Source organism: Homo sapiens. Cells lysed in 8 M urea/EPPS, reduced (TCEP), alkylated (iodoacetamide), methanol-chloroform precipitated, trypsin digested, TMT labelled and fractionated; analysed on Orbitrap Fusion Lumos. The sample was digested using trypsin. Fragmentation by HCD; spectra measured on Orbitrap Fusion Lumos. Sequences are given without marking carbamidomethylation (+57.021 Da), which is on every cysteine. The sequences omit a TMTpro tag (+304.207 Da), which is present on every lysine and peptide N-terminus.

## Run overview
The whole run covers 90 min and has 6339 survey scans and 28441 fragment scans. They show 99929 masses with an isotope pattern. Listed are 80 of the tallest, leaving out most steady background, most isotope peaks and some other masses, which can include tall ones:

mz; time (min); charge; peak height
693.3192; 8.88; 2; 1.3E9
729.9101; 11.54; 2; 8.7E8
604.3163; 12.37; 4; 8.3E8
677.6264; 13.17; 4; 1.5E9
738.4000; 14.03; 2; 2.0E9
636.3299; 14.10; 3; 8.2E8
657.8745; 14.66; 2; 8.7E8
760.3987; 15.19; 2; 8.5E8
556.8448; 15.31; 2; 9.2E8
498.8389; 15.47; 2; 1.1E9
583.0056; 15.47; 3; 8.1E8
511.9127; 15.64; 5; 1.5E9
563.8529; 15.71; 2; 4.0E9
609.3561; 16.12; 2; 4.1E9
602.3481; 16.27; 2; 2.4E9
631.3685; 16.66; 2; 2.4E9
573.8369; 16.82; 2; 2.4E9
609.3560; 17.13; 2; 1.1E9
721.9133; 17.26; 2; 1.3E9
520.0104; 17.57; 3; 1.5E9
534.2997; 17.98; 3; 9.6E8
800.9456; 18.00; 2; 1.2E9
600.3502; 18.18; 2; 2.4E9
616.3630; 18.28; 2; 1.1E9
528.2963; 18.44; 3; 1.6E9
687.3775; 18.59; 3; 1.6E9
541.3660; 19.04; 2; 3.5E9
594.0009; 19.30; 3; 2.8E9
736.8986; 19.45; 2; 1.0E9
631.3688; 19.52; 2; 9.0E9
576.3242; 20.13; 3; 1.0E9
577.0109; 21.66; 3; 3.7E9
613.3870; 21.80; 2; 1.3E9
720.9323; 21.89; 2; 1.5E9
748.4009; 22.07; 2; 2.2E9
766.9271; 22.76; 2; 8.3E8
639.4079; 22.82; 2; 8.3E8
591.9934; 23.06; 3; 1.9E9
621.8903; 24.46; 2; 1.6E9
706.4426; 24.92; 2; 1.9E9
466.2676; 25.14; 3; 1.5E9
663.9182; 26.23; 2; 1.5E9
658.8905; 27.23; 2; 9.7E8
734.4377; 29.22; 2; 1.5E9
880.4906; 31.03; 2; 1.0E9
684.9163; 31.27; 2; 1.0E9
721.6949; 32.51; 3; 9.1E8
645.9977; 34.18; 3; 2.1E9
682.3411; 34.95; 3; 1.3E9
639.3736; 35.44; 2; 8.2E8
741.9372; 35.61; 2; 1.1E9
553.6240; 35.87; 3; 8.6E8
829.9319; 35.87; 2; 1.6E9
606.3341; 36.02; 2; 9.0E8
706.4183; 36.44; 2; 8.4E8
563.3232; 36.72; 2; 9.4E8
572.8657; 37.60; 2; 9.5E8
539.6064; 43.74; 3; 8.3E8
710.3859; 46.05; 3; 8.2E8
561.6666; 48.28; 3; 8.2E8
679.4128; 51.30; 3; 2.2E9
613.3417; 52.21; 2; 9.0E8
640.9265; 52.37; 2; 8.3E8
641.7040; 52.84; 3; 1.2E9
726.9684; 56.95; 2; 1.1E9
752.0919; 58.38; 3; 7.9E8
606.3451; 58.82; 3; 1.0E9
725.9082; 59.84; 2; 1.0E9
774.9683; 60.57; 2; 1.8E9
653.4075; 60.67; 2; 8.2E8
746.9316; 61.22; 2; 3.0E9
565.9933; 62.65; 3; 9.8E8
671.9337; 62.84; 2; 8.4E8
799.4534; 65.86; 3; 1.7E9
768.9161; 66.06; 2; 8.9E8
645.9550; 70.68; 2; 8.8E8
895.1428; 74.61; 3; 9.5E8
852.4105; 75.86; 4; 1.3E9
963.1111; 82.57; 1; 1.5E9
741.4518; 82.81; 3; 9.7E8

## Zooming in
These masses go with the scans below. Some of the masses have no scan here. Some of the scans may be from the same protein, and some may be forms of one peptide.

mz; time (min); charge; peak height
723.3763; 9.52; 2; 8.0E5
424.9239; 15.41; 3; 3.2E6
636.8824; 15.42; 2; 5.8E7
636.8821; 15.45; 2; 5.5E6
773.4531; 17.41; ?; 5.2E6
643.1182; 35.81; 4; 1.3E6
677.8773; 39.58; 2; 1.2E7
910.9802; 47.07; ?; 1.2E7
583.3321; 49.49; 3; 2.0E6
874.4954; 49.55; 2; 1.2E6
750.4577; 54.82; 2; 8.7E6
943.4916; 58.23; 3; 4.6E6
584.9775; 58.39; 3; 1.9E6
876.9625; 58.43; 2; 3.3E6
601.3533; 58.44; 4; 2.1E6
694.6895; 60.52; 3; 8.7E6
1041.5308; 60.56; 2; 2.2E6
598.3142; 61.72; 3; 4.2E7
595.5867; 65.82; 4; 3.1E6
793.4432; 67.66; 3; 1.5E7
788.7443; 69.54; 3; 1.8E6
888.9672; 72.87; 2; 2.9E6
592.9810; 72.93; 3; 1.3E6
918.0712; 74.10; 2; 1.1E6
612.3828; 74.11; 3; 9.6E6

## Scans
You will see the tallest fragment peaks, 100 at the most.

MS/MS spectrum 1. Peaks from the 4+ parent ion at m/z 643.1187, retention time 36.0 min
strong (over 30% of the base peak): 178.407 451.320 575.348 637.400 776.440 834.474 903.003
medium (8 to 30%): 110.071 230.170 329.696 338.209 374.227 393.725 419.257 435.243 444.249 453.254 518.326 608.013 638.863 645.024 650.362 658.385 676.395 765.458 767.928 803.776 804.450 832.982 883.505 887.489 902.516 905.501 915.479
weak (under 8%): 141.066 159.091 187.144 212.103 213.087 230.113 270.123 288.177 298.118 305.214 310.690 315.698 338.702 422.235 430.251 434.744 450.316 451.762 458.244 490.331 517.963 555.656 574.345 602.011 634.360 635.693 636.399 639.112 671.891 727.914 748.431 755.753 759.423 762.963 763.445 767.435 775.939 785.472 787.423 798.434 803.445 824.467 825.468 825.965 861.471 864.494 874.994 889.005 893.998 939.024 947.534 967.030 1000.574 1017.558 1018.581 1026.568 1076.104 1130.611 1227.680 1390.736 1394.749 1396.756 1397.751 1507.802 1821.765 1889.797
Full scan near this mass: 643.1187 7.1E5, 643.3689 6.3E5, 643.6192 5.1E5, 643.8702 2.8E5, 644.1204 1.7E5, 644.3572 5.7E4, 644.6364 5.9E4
Best match: NVGTQTLPARPLDHQWK
Reliability: confident, 99%
Identified fragments:
776.440 y10++
834.474 b13++
637.400 y2+
451.320 y1+
575.348 b3+
903.003 b14++
676.395 b4+
419.257 b1+
804.450 b5+
883.505 y12++
650.362 int(PARPLD)
767.928 y10-NH3++
518.326 b2+
887.489 b6-H2O+
905.501 b6+
444.249 int(TQTL)
110.071 imm. H
832.982 y11++
902.516 y4+
638.863 precursor-NH3++++
658.385 b4-H2O+
645.024 b15+++
765.458 y3+
639.112 precursor-NH3++++ 13C
1018.581 b7+
767.435 y10-H2O++
212.103 int(TQ-H2O)
1026.568 y15++
947.534 y13++
787.423 b5-NH3+
748.431 y3-NH3+
451.762 y4++
893.998 b14-H2O++
825.965 b13-NH3++
517.963 y10+++
671.891 b10++
490.331 a2+
305.214 cleaved tag
159.091 imm. W
825.468 b13-H2O++
230.113 int(TQ)
967.030 b15++
874.994 y12-NH3++
939.024 y13-NH3++
1227.680 y7+
727.914 y9++
824.467 y11-NH3++
555.656 y11+++
1000.574 b7-H2O+
310.690 y2-NH3++
1076.104 y16++

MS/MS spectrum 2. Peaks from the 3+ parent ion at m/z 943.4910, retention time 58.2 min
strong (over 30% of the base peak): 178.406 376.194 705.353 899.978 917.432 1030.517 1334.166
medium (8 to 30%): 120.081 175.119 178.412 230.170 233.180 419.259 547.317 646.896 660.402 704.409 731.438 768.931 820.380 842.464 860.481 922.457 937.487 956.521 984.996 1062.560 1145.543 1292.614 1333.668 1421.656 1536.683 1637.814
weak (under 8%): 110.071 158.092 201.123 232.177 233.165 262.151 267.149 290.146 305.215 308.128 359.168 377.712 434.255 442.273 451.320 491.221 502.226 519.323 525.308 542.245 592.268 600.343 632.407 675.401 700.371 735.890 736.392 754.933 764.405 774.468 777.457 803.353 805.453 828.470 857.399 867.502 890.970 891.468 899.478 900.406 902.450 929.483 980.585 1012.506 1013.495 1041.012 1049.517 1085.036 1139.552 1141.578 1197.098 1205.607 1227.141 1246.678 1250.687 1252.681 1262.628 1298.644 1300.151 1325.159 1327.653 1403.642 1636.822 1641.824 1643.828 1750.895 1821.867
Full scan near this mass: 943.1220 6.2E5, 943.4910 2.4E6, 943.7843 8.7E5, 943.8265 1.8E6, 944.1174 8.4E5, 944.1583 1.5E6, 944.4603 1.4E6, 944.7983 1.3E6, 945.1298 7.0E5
Best match: NQLAEKDEFDIPDLTDNSR
Reliability: confident, 99%
Identified fragments:
899.978 b10++
1030.517 y9+
917.432 y8+
705.353 y6+
376.194 y3+
956.521 b11++
704.409 b7++
1421.656 y12+
1292.614 y11+
660.402 b3+
547.317 b2+
768.931 b8++
860.481 b5+
1062.560 b13++
731.438 b4+
1145.543 y10+
175.119 y1+
646.896 b6++
984.996 y14++
419.259 b1+
937.487 precursor-H2O+++
842.464 b9++
1536.683 y13+
120.081 imm. F
820.380 y7+
305.215 cleaved tag
1085.036 y16++
1141.578 y17++
592.268 y5+
900.406 y8-NH3+
632.407 a3+
262.151 y2+
1049.517 y15++
1403.642 y12-H2O+
359.168 y3-NH3+
1227.141 b16++
491.221 y4+
891.468 b10-NH3++
519.323 a2+
803.353 y7-NH3+
1197.098 y18-NH3++
890.970 b10-H2O++
542.245 int(PDLTD)
1205.607 y18++
1012.506 y9-H2O+
1041.012 y15-NH3++
1013.495 y9-NH3+
158.092 y1-NH3+

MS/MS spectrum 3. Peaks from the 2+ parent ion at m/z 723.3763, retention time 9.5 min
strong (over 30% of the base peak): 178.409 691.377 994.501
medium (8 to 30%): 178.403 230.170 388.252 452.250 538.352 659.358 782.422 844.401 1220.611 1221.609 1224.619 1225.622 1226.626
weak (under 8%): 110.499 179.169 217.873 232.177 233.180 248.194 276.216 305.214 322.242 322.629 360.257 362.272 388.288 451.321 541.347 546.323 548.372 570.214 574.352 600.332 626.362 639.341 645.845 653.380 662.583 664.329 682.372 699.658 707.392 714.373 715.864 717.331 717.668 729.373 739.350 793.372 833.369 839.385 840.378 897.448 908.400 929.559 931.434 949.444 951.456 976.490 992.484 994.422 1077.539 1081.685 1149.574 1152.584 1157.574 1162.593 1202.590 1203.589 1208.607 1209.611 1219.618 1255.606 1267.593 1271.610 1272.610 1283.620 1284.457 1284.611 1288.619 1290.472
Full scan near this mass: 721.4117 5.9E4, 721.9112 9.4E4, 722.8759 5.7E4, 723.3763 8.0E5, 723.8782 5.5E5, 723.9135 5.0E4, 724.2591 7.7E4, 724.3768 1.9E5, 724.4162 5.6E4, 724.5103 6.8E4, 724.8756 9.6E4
Best match: M[+15.9949]PDEDSK
Reliability: confident, 99%
Identified fragments:
691.377 precursor-CH4SO++
994.501 y6+
538.352 y2+
452.250 b1+
782.422 y4+
844.401 b5-CH4SO+
305.214 cleaved tag
600.332 b3-CH4SO+
653.380 y3+
451.321 y1+
908.400 b5+
664.329 b3+
897.448 y5+
714.373 precursor-H2O++
729.373 b4-CH4SO+
976.490 y6-H2O+
931.434 b6-CH4SO+
793.372 b4+

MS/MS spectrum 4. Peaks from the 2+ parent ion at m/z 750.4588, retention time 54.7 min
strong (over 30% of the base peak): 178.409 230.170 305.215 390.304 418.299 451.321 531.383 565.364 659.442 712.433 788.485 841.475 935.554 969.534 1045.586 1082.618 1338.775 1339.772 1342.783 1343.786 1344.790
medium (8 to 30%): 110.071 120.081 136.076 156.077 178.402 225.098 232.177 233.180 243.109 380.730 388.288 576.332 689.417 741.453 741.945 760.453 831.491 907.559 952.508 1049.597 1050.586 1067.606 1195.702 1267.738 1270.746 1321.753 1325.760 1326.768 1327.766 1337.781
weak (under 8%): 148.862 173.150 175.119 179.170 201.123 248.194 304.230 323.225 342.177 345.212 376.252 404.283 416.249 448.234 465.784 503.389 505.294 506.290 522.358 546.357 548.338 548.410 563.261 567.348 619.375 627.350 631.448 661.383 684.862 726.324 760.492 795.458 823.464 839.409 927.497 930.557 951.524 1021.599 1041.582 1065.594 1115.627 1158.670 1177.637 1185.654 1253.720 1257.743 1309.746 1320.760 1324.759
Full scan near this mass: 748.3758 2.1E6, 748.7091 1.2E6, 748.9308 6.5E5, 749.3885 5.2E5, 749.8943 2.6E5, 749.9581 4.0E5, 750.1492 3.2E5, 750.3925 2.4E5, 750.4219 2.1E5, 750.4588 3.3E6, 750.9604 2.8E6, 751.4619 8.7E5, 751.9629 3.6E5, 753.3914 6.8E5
Best match: LLQEFNK
Reliability: confident, 99%
Identified fragments:
418.299 b1+
531.383 b2+
451.321 y1+
788.485 b4+
1082.618 y6+
712.433 y3+
305.215 cleaved tag
659.442 b3+
841.475 y4+
565.364 y2+
969.534 y5+
935.554 b5+
390.304 a1+
1049.597 b6+
741.945 precursor-NH3++
952.508 y5-NH3+
907.559 a5+
120.081 imm. F
741.453 precursor-H2O++
631.448 a3+
503.389 a2+
823.464 y4-H2O+
760.492 a4+
1021.599 a6+
548.338 y2-NH3+
1065.594 y6-NH3+
951.524 y5-H2O+

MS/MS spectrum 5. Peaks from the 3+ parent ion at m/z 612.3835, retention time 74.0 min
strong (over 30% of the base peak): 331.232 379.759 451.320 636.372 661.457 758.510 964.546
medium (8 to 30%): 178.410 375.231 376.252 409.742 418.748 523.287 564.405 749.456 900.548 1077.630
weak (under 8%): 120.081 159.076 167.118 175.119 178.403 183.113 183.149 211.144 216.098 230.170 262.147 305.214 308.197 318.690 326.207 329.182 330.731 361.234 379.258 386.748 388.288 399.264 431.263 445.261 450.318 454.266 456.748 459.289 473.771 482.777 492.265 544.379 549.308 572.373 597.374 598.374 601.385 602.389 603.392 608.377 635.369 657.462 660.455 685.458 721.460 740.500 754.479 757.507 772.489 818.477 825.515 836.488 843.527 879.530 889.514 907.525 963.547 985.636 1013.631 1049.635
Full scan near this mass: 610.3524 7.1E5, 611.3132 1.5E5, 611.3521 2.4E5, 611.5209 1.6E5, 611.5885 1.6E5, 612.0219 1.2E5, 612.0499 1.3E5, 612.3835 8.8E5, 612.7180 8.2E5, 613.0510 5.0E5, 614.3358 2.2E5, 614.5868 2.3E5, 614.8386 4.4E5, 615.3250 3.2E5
Best match: AM[+15.9949]LISAGLPPLK
Reliability: confident, 99%
Identified fragments:
379.759 y4++
758.510 y4+
964.546 b7+
661.457 y3+
636.372 b3+
331.232 y3++
451.320 y1+
523.287 b2+
900.548 b7-CH4SO+
749.456 b4+
564.405 y2+
1077.630 b8+
376.252 b1+
685.458 b4-CH4SO+
183.149 int(LP-CO)
907.525 b6+
1013.631 b8-CH4SO+
572.373 b3-CH4SO+
836.488 b5+
1049.635 a8+
608.377 a3+
818.477 b5-H2O+
305.214 cleaved tag
216.098 int(SAG)
772.489 b5-CH4SO+
459.289 b2-CH4SO+
889.514 b6-H2O+
721.460 a4+
843.527 b6-CH4SO+
211.144 int(LP)
308.197 int(LPP)
740.500 y4-H2O+
329.182 int(ISAG)
879.530 a6+
159.076 int(SA)

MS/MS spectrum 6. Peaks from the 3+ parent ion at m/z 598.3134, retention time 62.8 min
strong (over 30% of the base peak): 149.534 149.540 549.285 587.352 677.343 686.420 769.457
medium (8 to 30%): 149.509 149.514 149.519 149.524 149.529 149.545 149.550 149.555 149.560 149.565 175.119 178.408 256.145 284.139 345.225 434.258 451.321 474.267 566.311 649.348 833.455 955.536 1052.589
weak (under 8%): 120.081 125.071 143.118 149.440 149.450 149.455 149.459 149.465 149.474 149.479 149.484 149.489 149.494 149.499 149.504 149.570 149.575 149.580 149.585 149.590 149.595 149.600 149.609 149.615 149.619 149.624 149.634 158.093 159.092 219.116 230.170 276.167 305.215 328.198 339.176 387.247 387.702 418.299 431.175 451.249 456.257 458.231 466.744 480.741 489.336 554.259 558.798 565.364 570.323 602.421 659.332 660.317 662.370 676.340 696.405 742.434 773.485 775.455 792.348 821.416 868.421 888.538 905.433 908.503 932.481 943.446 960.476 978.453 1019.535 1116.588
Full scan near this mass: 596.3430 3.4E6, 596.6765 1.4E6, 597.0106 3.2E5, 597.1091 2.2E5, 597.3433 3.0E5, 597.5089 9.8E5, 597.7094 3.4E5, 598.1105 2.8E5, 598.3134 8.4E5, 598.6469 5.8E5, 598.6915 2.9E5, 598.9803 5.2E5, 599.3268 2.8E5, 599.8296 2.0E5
Best match: EDQPWM[+15.9949]VIEGIR
Reliability: confident, 99%
Identified fragments:
677.343 b3+
769.457 y7-CH4SO+
686.420 y6+
549.285 b2+
587.352 y5+
833.455 y7+
345.225 y3+
955.536 y8-CH4SO+
474.267 y4+
434.258 b1+
649.348 a3+
175.119 y1+
1052.589 y9-CH4SO+
660.317 b3-NH3+
305.215 cleaved tag
431.175 int(PWM[+15.9949])
1019.535 y8+
159.092 imm. W
960.476 b5+
570.323 y5-NH3+
943.446 b5-NH3+
158.093 y1-NH3+
659.332 b3-H2O+
932.481 a5+
558.798 y9++
1116.588 y9+
328.198 y3-NH3+
456.257 y4-H2O+

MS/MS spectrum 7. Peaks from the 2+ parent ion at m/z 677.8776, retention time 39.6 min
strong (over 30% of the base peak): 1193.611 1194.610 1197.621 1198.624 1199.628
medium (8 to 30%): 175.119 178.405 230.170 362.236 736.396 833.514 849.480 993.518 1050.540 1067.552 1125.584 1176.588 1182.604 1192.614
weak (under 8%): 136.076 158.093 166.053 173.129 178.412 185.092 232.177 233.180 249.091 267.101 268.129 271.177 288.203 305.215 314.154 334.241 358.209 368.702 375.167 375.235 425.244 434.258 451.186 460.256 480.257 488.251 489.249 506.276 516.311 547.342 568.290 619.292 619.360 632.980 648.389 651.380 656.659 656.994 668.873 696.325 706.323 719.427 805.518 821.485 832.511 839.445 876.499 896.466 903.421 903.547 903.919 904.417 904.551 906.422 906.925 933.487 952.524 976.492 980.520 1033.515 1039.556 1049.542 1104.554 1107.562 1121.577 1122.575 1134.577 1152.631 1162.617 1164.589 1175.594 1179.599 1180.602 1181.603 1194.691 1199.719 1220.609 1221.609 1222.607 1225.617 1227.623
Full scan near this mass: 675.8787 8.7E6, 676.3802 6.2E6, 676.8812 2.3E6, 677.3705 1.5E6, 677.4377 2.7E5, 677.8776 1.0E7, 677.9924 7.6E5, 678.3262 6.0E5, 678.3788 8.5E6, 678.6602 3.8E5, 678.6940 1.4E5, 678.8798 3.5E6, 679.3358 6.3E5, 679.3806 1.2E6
Best match: GPGYGIMSIR
Reliability: confident, 99%
Identified fragments:
736.396 b5+
175.119 y1+
993.518 y9+
849.480 b6+
362.236 b1+
1067.552 b8+
980.520 b7+
1049.542 b8-H2O+
668.873 precursor-H2O++
305.215 cleaved tag
976.492 y9-NH3+
516.311 b3+
821.485 a6+
489.249 y4-NH3+
288.203 y2+
271.177 y2-NH3+
358.209 y3-NH3+
375.235 y3+
506.276 y4+
158.093 y1-NH3+
839.445 y7+
896.466 y8+
334.241 a1+
619.360 y5+
136.076 imm. Y
1039.556 a8+
1162.617 b9-H2O+
952.524 a7+

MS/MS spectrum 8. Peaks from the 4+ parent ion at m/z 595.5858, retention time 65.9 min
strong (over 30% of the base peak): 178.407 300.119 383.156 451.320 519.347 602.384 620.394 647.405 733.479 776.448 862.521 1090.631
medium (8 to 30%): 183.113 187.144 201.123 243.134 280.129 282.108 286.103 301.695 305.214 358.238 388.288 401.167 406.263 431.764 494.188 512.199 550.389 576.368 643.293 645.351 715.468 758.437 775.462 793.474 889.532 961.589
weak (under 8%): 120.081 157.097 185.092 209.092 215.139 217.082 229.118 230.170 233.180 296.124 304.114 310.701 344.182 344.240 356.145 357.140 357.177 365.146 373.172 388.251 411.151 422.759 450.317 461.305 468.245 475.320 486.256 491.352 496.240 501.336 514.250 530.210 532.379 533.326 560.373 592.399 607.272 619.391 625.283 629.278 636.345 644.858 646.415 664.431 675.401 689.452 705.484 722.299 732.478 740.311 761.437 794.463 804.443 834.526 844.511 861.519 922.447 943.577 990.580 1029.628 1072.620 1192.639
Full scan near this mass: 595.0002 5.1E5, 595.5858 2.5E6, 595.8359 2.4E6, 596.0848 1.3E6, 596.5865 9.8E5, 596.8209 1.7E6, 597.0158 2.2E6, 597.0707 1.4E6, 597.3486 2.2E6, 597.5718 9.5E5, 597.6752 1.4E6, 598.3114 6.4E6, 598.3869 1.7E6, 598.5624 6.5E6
Best match: no peptide assigned

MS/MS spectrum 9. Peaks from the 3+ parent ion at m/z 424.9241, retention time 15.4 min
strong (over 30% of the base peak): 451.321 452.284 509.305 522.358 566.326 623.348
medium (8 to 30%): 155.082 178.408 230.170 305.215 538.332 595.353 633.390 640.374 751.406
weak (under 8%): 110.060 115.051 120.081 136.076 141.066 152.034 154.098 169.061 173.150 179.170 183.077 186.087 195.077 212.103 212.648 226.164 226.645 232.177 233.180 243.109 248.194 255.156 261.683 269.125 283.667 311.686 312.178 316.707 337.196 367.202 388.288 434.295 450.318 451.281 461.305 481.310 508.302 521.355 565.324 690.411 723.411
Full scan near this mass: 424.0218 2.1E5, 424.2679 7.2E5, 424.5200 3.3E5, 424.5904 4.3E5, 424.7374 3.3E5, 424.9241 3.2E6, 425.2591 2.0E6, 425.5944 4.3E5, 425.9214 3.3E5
Best match: FGGGQAK
Reliability: confident, 99%
Identified fragments:
451.321 y1+
509.305 b2+
566.326 b3+
522.358 y2+
452.284 b1+
623.348 b4+
305.215 cleaved tag
595.353 a4+
751.406 b5+
633.390 y3-NH3+
538.332 a3+
120.081 imm. F
186.087 int(GQ)
115.051 int(GG)
723.411 a5+
226.164 y1++
261.683 y2++
690.411 y4-NH3+
481.310 a2+
243.109 int(GGQ)
434.295 y1-NH3+

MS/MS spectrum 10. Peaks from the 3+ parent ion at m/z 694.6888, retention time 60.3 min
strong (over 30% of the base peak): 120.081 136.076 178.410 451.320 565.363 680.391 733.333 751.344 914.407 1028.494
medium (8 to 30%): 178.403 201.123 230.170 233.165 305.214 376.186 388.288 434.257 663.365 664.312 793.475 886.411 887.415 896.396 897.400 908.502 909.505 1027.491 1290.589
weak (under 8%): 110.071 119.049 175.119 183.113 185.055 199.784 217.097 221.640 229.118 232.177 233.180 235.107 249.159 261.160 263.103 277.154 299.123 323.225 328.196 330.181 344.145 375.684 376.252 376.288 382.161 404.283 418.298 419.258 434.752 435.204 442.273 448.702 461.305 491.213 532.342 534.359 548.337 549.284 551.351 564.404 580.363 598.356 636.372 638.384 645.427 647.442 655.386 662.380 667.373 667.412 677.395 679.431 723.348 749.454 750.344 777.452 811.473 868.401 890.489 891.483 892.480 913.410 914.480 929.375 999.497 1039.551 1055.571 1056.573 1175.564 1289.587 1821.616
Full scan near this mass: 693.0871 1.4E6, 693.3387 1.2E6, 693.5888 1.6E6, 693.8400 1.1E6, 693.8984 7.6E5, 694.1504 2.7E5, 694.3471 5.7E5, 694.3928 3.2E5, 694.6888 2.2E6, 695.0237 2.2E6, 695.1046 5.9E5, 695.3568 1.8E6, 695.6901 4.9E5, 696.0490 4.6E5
Best match: EDDSYLFDLDNK
Reliability: confident, 99%
Identified fragments:
914.407 b5+
136.076 imm. Y
751.344 b4+
120.081 imm. F
680.391 y3+
451.320 y1+
565.363 y2+
733.333 b4-H2O+
1027.491 b6+
305.214 cleaved tag
664.312 b3+
887.415 a5+ 13C
886.411 a5+
201.123 int(DL-CO)
897.400 b5-H2O+ 13C
909.505 y5+ 13C
896.396 b5-H2O+
908.502 y5+
793.475 y4+
376.186 int(LFD)
663.365 y3-NH3+
233.165 int(LF-CO)
434.257 b1+
263.103 int(FD)
1289.587 b8+
548.337 y2-NH3+
999.497 a6+
549.284 b2+
229.118 int(DL)
235.107 int(FD-CO)
723.348 a4+
1055.571 y6+
344.145 int(DLD)
249.159 int(YL-CO)
662.380 y3-H2O+
491.213 int(FDLD)
892.480 y5-NH3+ 13C
891.483 y5-NH3+
261.160 int(LF)
277.154 int(YL)
890.489 y5-H2O+

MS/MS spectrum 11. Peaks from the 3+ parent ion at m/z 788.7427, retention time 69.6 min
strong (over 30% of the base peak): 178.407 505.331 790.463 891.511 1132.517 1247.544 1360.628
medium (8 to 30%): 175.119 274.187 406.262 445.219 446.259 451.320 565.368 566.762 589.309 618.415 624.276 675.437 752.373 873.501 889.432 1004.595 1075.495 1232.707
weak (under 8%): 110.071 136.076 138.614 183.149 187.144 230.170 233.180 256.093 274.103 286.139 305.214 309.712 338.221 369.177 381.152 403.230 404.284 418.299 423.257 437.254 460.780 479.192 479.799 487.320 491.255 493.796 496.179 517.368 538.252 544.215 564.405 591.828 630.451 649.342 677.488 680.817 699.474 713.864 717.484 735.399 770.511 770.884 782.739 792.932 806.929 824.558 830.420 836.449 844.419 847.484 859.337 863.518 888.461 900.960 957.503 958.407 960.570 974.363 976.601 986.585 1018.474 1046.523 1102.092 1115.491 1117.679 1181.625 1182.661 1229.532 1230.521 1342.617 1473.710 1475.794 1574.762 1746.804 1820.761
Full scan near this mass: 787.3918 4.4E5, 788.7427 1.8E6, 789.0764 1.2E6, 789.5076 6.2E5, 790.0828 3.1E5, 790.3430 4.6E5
Best match: TVLGDTLIDGGEHYWEVR
Reliability: confident, 99%
Identified fragments:
1247.544 y10+
891.511 b6+
1132.517 y9+
790.463 b5+
505.331 b2+
1360.628 y11+
618.415 b3+
752.373 y5+
873.501 b6-H2O+
274.187 y2+
1004.595 b7+
889.432 y6+
589.309 y4+
566.762 y9++
445.219 y6++
175.119 y1+
675.437 b4+
1075.495 y8+
624.276 y10++
1232.707 b9+
406.262 b1+
110.071 imm. H
986.585 b7-H2O+
403.230 y3+
806.929 b13++
1230.521 y10-NH3+
286.139 int(LGD)
256.093 int(GDT-H2O)
305.214 cleaved tag
1018.474 y7+
1229.532 y10-H2O+
1473.710 y12+
680.817 y11++
1475.794 b12+
1117.679 b8+
863.518 a6+
976.601 a7+
479.192 int(YWE)
888.461 b14++
1342.617 y11-H2O+
136.076 imm. Y
782.739 precursor-H2O+++
1574.762 y13+
274.103 int(GDT)
381.152 int(GGEH)
487.320 b2-H2O+
1746.804 y15+
538.252 y8++
1115.491 y9-NH3+

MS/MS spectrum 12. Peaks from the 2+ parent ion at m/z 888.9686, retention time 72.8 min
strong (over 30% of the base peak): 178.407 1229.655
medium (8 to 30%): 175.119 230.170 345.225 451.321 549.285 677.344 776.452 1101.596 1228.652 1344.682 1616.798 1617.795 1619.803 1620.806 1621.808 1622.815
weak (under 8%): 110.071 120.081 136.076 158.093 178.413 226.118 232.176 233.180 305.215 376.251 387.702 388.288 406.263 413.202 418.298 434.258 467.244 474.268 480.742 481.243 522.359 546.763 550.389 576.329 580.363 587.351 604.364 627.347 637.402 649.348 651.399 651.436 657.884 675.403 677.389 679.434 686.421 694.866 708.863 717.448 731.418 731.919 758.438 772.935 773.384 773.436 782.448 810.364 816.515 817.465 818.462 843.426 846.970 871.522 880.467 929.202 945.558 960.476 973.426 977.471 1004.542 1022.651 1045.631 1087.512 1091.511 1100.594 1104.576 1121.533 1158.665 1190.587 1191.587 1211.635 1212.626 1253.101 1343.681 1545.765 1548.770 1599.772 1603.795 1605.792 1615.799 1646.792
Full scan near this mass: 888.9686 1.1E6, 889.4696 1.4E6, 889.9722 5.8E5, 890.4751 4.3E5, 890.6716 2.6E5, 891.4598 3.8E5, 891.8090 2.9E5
Against scan 6, the neutral mass is about 16.00 Da lighter. The peaks in common include scan 6's b2+, b3+, b5+, y1+, y3+, y4+, y5+ and y6+. Shifted by that mass: scan 6's y7+ to 817.465, y9+ to 1100.594.
Best match: EDQPWMVIEGIR
Reliability: confident, 99%
Identified fragments:
549.285 b2+
345.225 y3+
175.119 y1+
677.344 b3+
1228.652 y10+
1100.594 y9+
434.258 b1+
305.215 cleaved tag
1211.635 y10-NH3+
960.476 b5+
1091.511 b6+
1190.587 b7+
649.348 a3+
406.263 a1+
686.421 y6+
474.268 y4+
587.351 y5+
817.465 y7+
158.093 y1-NH3+
1343.681 y11+

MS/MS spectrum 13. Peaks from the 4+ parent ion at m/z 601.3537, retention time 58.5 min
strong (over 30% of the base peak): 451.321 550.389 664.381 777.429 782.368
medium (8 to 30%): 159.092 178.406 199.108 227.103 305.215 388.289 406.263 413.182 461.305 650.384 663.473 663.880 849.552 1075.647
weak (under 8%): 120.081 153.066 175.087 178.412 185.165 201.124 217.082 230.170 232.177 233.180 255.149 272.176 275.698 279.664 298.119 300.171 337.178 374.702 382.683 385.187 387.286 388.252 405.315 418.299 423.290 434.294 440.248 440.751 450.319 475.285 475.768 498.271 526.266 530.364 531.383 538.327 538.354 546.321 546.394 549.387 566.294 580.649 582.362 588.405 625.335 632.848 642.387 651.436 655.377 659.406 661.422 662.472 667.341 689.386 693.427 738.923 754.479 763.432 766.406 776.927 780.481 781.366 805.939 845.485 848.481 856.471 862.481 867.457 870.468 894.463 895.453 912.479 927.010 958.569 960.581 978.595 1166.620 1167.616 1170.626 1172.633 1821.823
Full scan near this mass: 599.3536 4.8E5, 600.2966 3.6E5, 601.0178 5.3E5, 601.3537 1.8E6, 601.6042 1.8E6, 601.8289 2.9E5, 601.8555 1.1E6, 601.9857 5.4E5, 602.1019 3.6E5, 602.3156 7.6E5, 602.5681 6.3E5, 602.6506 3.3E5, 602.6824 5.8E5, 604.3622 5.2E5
Best match: TCTDIKPEWLVK
Reliability: confident, 99%
Identified fragments:
664.381 b6++
451.321 y1+
550.389 y2+
782.368 b4+
777.429 b8++
227.103 int(PE)
159.092 imm. W
305.215 cleaved tag
663.473 y3+
413.182 int(PEW)
199.108 int(PE-CO)
849.552 y4+
406.263 b1+
1075.647 y6+
895.453 b5+
870.468 b9++
526.266 int(PEWL)
272.176 int(WL-CO)
566.294 b2+
659.406 int(KPE)
927.010 b10++
655.377 b6-H2O++
754.479 y7++
546.394 int(IK)
667.341 b3+
661.422 int(DIK)
530.364 int(KP)
538.327 y6++
300.171 int(WL)
845.485 int(KPEW)
978.595 y5+
217.082 int(TD)
275.698 y2++
867.457 a5+
625.335 int(PEWLV)
434.294 y1-NH3+
960.581 y5-H2O+

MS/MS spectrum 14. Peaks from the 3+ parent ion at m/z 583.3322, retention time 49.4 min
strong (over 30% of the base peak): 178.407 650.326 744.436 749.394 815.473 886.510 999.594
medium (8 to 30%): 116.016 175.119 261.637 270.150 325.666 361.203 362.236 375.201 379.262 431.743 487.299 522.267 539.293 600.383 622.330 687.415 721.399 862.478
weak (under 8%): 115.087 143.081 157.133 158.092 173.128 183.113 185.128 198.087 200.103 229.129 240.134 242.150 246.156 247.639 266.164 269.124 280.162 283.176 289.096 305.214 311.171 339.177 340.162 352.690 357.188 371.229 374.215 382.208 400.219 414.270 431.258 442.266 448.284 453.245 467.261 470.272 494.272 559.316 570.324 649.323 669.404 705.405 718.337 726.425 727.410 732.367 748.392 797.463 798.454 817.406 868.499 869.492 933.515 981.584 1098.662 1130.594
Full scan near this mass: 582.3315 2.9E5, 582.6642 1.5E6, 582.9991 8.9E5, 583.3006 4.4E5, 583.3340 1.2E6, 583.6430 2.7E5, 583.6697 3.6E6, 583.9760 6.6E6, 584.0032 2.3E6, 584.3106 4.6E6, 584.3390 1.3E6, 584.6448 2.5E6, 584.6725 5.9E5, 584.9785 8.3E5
Best match: GCQVLAAGSILQAR
Reliability: confident, 99%
Identified fragments:
650.326 b3+
749.394 b4+
886.510 y9+
744.436 y7+
815.473 y8+
999.594 y10+
522.267 b2+
487.299 y4+
687.415 y6+
362.236 b1+
721.399 a4+
862.478 b5+
622.330 a3+
175.119 y1+
600.383 y5+
374.215 y3+
246.156 y2+
868.499 y9-H2O+
933.515 b6+
357.188 y3-NH3+
726.425 y7-H2O+
242.150 int(LQ)
797.463 y8-H2O+
1098.662 y11+
470.272 y4-NH3+
157.133 int(LA-CO)
185.128 int(LA)
494.272 a2+
981.584 y10-H2O+
229.129 y2-NH3+
1130.594 b9-H2O+
158.092 y1-NH3+
732.367 b4-NH3+
727.410 y7-NH3+
869.492 y9-NH3+
289.096 int(CQ)
305.214 cleaved tag
371.229 int(GSIL)
143.081 int(AA)
798.454 y8-NH3+
442.266 int(SILQ)
200.103 int(QA)
669.404 y6-H2O+
115.087 int(AA-CO)

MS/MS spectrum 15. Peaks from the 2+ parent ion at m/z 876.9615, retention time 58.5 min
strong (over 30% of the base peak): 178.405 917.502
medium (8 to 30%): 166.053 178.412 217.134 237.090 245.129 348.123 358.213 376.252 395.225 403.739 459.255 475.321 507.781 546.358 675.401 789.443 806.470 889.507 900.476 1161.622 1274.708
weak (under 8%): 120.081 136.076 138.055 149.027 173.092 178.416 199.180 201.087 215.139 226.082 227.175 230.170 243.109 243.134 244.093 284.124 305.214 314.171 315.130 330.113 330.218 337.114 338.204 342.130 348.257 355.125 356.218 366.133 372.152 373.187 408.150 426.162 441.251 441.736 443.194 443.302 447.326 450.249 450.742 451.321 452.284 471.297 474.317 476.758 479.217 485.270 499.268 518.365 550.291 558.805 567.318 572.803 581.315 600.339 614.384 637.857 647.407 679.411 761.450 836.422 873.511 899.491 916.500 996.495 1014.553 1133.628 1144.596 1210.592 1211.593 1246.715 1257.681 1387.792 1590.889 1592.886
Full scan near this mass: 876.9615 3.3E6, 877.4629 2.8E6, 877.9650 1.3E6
Best match: AVAENQPFLIEAM[+15.9949]
Reliability: confident, 99%
Identified fragments:
917.502 b6+
237.090 y2+
675.401 b4+
546.358 b3+
166.053 y1+
217.134 int(PF-CO)
789.443 b5+
475.321 b2+
1161.622 b8+
348.123 y3-H2O+
358.213 int(PFL)
245.129 int(PF)
376.252 b1+
889.507 a6+
1274.708 b9+
900.476 b6-NH3+
173.092 y2-CH4SO+
899.491 b6-H2O+
1133.628 a8+
243.109 int(NQ)
199.180 int(LI-CO)
479.217 y4+
1144.596 b8-NH3+
226.082 int(EN-H2O)
243.134 int(IE)
600.339 int(PFLIE)
1246.715 a9+
471.297 int(PFLI)
1387.792 b10+
1257.681 b9-NH3+
366.133 y3+
836.422 y7+
647.407 a4+
348.257 a1+
120.081 imm. F
314.171 int(IEA)
201.087 int(AE)
761.450 a5+
447.326 a2+
305.214 cleaved tag
215.139 int(IE-CO)
315.130 int(AEN)
356.218 int(LIE)
1014.553 b7+
372.152 int(ENQ)
227.175 int(LI)
373.187 int(QPF)
244.093 int(EN)
518.365 a3+

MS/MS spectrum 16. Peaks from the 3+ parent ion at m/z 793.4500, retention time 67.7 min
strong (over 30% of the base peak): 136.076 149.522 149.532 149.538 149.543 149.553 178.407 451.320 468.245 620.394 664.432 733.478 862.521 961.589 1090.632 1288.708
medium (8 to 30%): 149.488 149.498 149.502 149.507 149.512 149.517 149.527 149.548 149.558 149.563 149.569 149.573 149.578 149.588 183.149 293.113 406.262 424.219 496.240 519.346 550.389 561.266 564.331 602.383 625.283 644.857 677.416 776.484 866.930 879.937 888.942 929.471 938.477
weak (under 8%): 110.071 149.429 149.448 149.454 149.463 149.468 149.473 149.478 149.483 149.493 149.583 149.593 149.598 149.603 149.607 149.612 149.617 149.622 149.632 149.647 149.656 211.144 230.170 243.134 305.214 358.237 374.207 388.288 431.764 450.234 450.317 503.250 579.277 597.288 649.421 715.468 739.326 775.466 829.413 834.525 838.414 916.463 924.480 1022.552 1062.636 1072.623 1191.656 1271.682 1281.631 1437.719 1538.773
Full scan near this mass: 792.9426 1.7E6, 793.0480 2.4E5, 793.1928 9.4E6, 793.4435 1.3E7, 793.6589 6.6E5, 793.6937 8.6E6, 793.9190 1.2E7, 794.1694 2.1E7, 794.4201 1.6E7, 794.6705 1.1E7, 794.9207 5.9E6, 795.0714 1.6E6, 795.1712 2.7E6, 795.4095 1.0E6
Best match: TITLEVEPSDT[-18.0106]IENVK
Reliability: doubtful, 30%
Also possible: TITLEVEPSDTIE[-18.0106]NVK - doubtful, 20%; TITLEVEPS[-18.0106]DTIENVK - doubtful, 20%; TITLEVEPSD[-18.0106]TIENVK - doubtful, 15%
The fragments leave the site open.
Identified fragments, assuming the first:
862.521 b5+
451.320 y1+
1090.632 b7+
620.394 b3+
733.478 b4+
961.589 b6+
664.432 y3+
1288.708 y9+
550.389 y2+
625.283 int(PSDT[-18.0106]IE)
644.857 y9++
519.346 b2+
602.383 b3-H2O+
406.262 b1+
496.240 int(PSDT[-18.0106]I)
775.466 y4-H2O+
305.214 cleaved tag
715.468 b4-H2O+
834.525 a5+
1062.636 a7+
1271.682 y9-NH3+
1191.656 y8+
1072.623 b7-H2O+

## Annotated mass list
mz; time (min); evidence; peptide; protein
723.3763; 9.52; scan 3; M[+15.9949]PDEDSK; FSD1
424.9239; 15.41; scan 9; FGGGQAK; MARS1
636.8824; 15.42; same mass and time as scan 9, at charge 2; FGGGQAK; MARS1
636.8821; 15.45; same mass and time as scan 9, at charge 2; FGGGQAK; MARS1
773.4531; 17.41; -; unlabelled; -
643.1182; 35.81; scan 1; NVGTQTLPARPLDHQWK; CDC42BPG
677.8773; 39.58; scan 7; GPGYGIMSIR; BCKDHA
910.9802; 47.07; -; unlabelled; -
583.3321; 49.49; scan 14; GCQVLAAGSILQAR; CDC42BPG
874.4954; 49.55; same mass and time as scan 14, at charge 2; GCQVLAAGSILQAR; CDC42BPG
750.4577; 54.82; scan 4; LLQEFNK; EHMT2
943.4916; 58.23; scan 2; NQLAEKDEFDIPDLTDNSR; CDC42BPG
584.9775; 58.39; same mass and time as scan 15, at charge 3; AVAENQPFLIEAM[+15.9949]; BCKDHA
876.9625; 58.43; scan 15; AVAENQPFLIEAM[+15.9949]; BCKDHA
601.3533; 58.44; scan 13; TCTDIKPEWLVK; DHX15
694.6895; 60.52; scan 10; EDDSYLFDLDNK; EHMT2
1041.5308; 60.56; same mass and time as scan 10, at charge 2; EDDSYLFDLDNK; EHMT2
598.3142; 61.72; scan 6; EDQPWM[+15.9949]VIEGIR; FSD1
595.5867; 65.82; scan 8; unlabelled; -
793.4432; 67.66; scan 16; TITLEVEPSDT[-18.0106]IENVK (site uncertain); RPS27A (or a close relative)
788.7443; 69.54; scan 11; TVLGDTLIDGGEHYWEVR; FSD1
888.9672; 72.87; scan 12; EDQPWMVIEGIR; FSD1
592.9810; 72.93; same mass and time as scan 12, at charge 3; EDQPWMVIEGIR; FSD1
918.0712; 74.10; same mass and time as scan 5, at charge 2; AM[+15.9949]LISAGLPPLK; DHX15
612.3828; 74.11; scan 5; AM[+15.9949]LISAGLPPLK; DHX15

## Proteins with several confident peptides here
- Scans 1, 2 and 14: 3 peptides of Serine/threonine-protein kinase MRCK gamma (CDC42BPG, Q6DT37). These scans cover residues 714-730, 1178-1191 and 1380-1398 of its 1551 residues.
- Scans 3, 6, 11 and 12: 3 peptides of Fibronectin type III and SPRY domain-containing protein 1 (FSD1, Q9BTV5). These scans cover residues 188-194, 215-226 and 344-361 of its 496 residues.
- Scans 4 and 10: 2 peptides of Histone-lysine N-methyltransferase EHMT2 (EHMT2, Q96KQ7). These scans cover residues 1002-1008 and 1081-1092 of its 1210 residues.
- Scans 5 and 13: 2 peptides of ATP-dependent RNA helicase DHX15 (DHX15, O43143). These scans cover residues 67-78 and 749-760 of its 795 residues.
- Scans 7 and 15: 2 peptides of 2-oxoisovalerate dehydrogenase subunit alpha, mitochondrial (BCKDHA, P12694). These scans cover residues 288-297 and 317-329 of its 445 residues.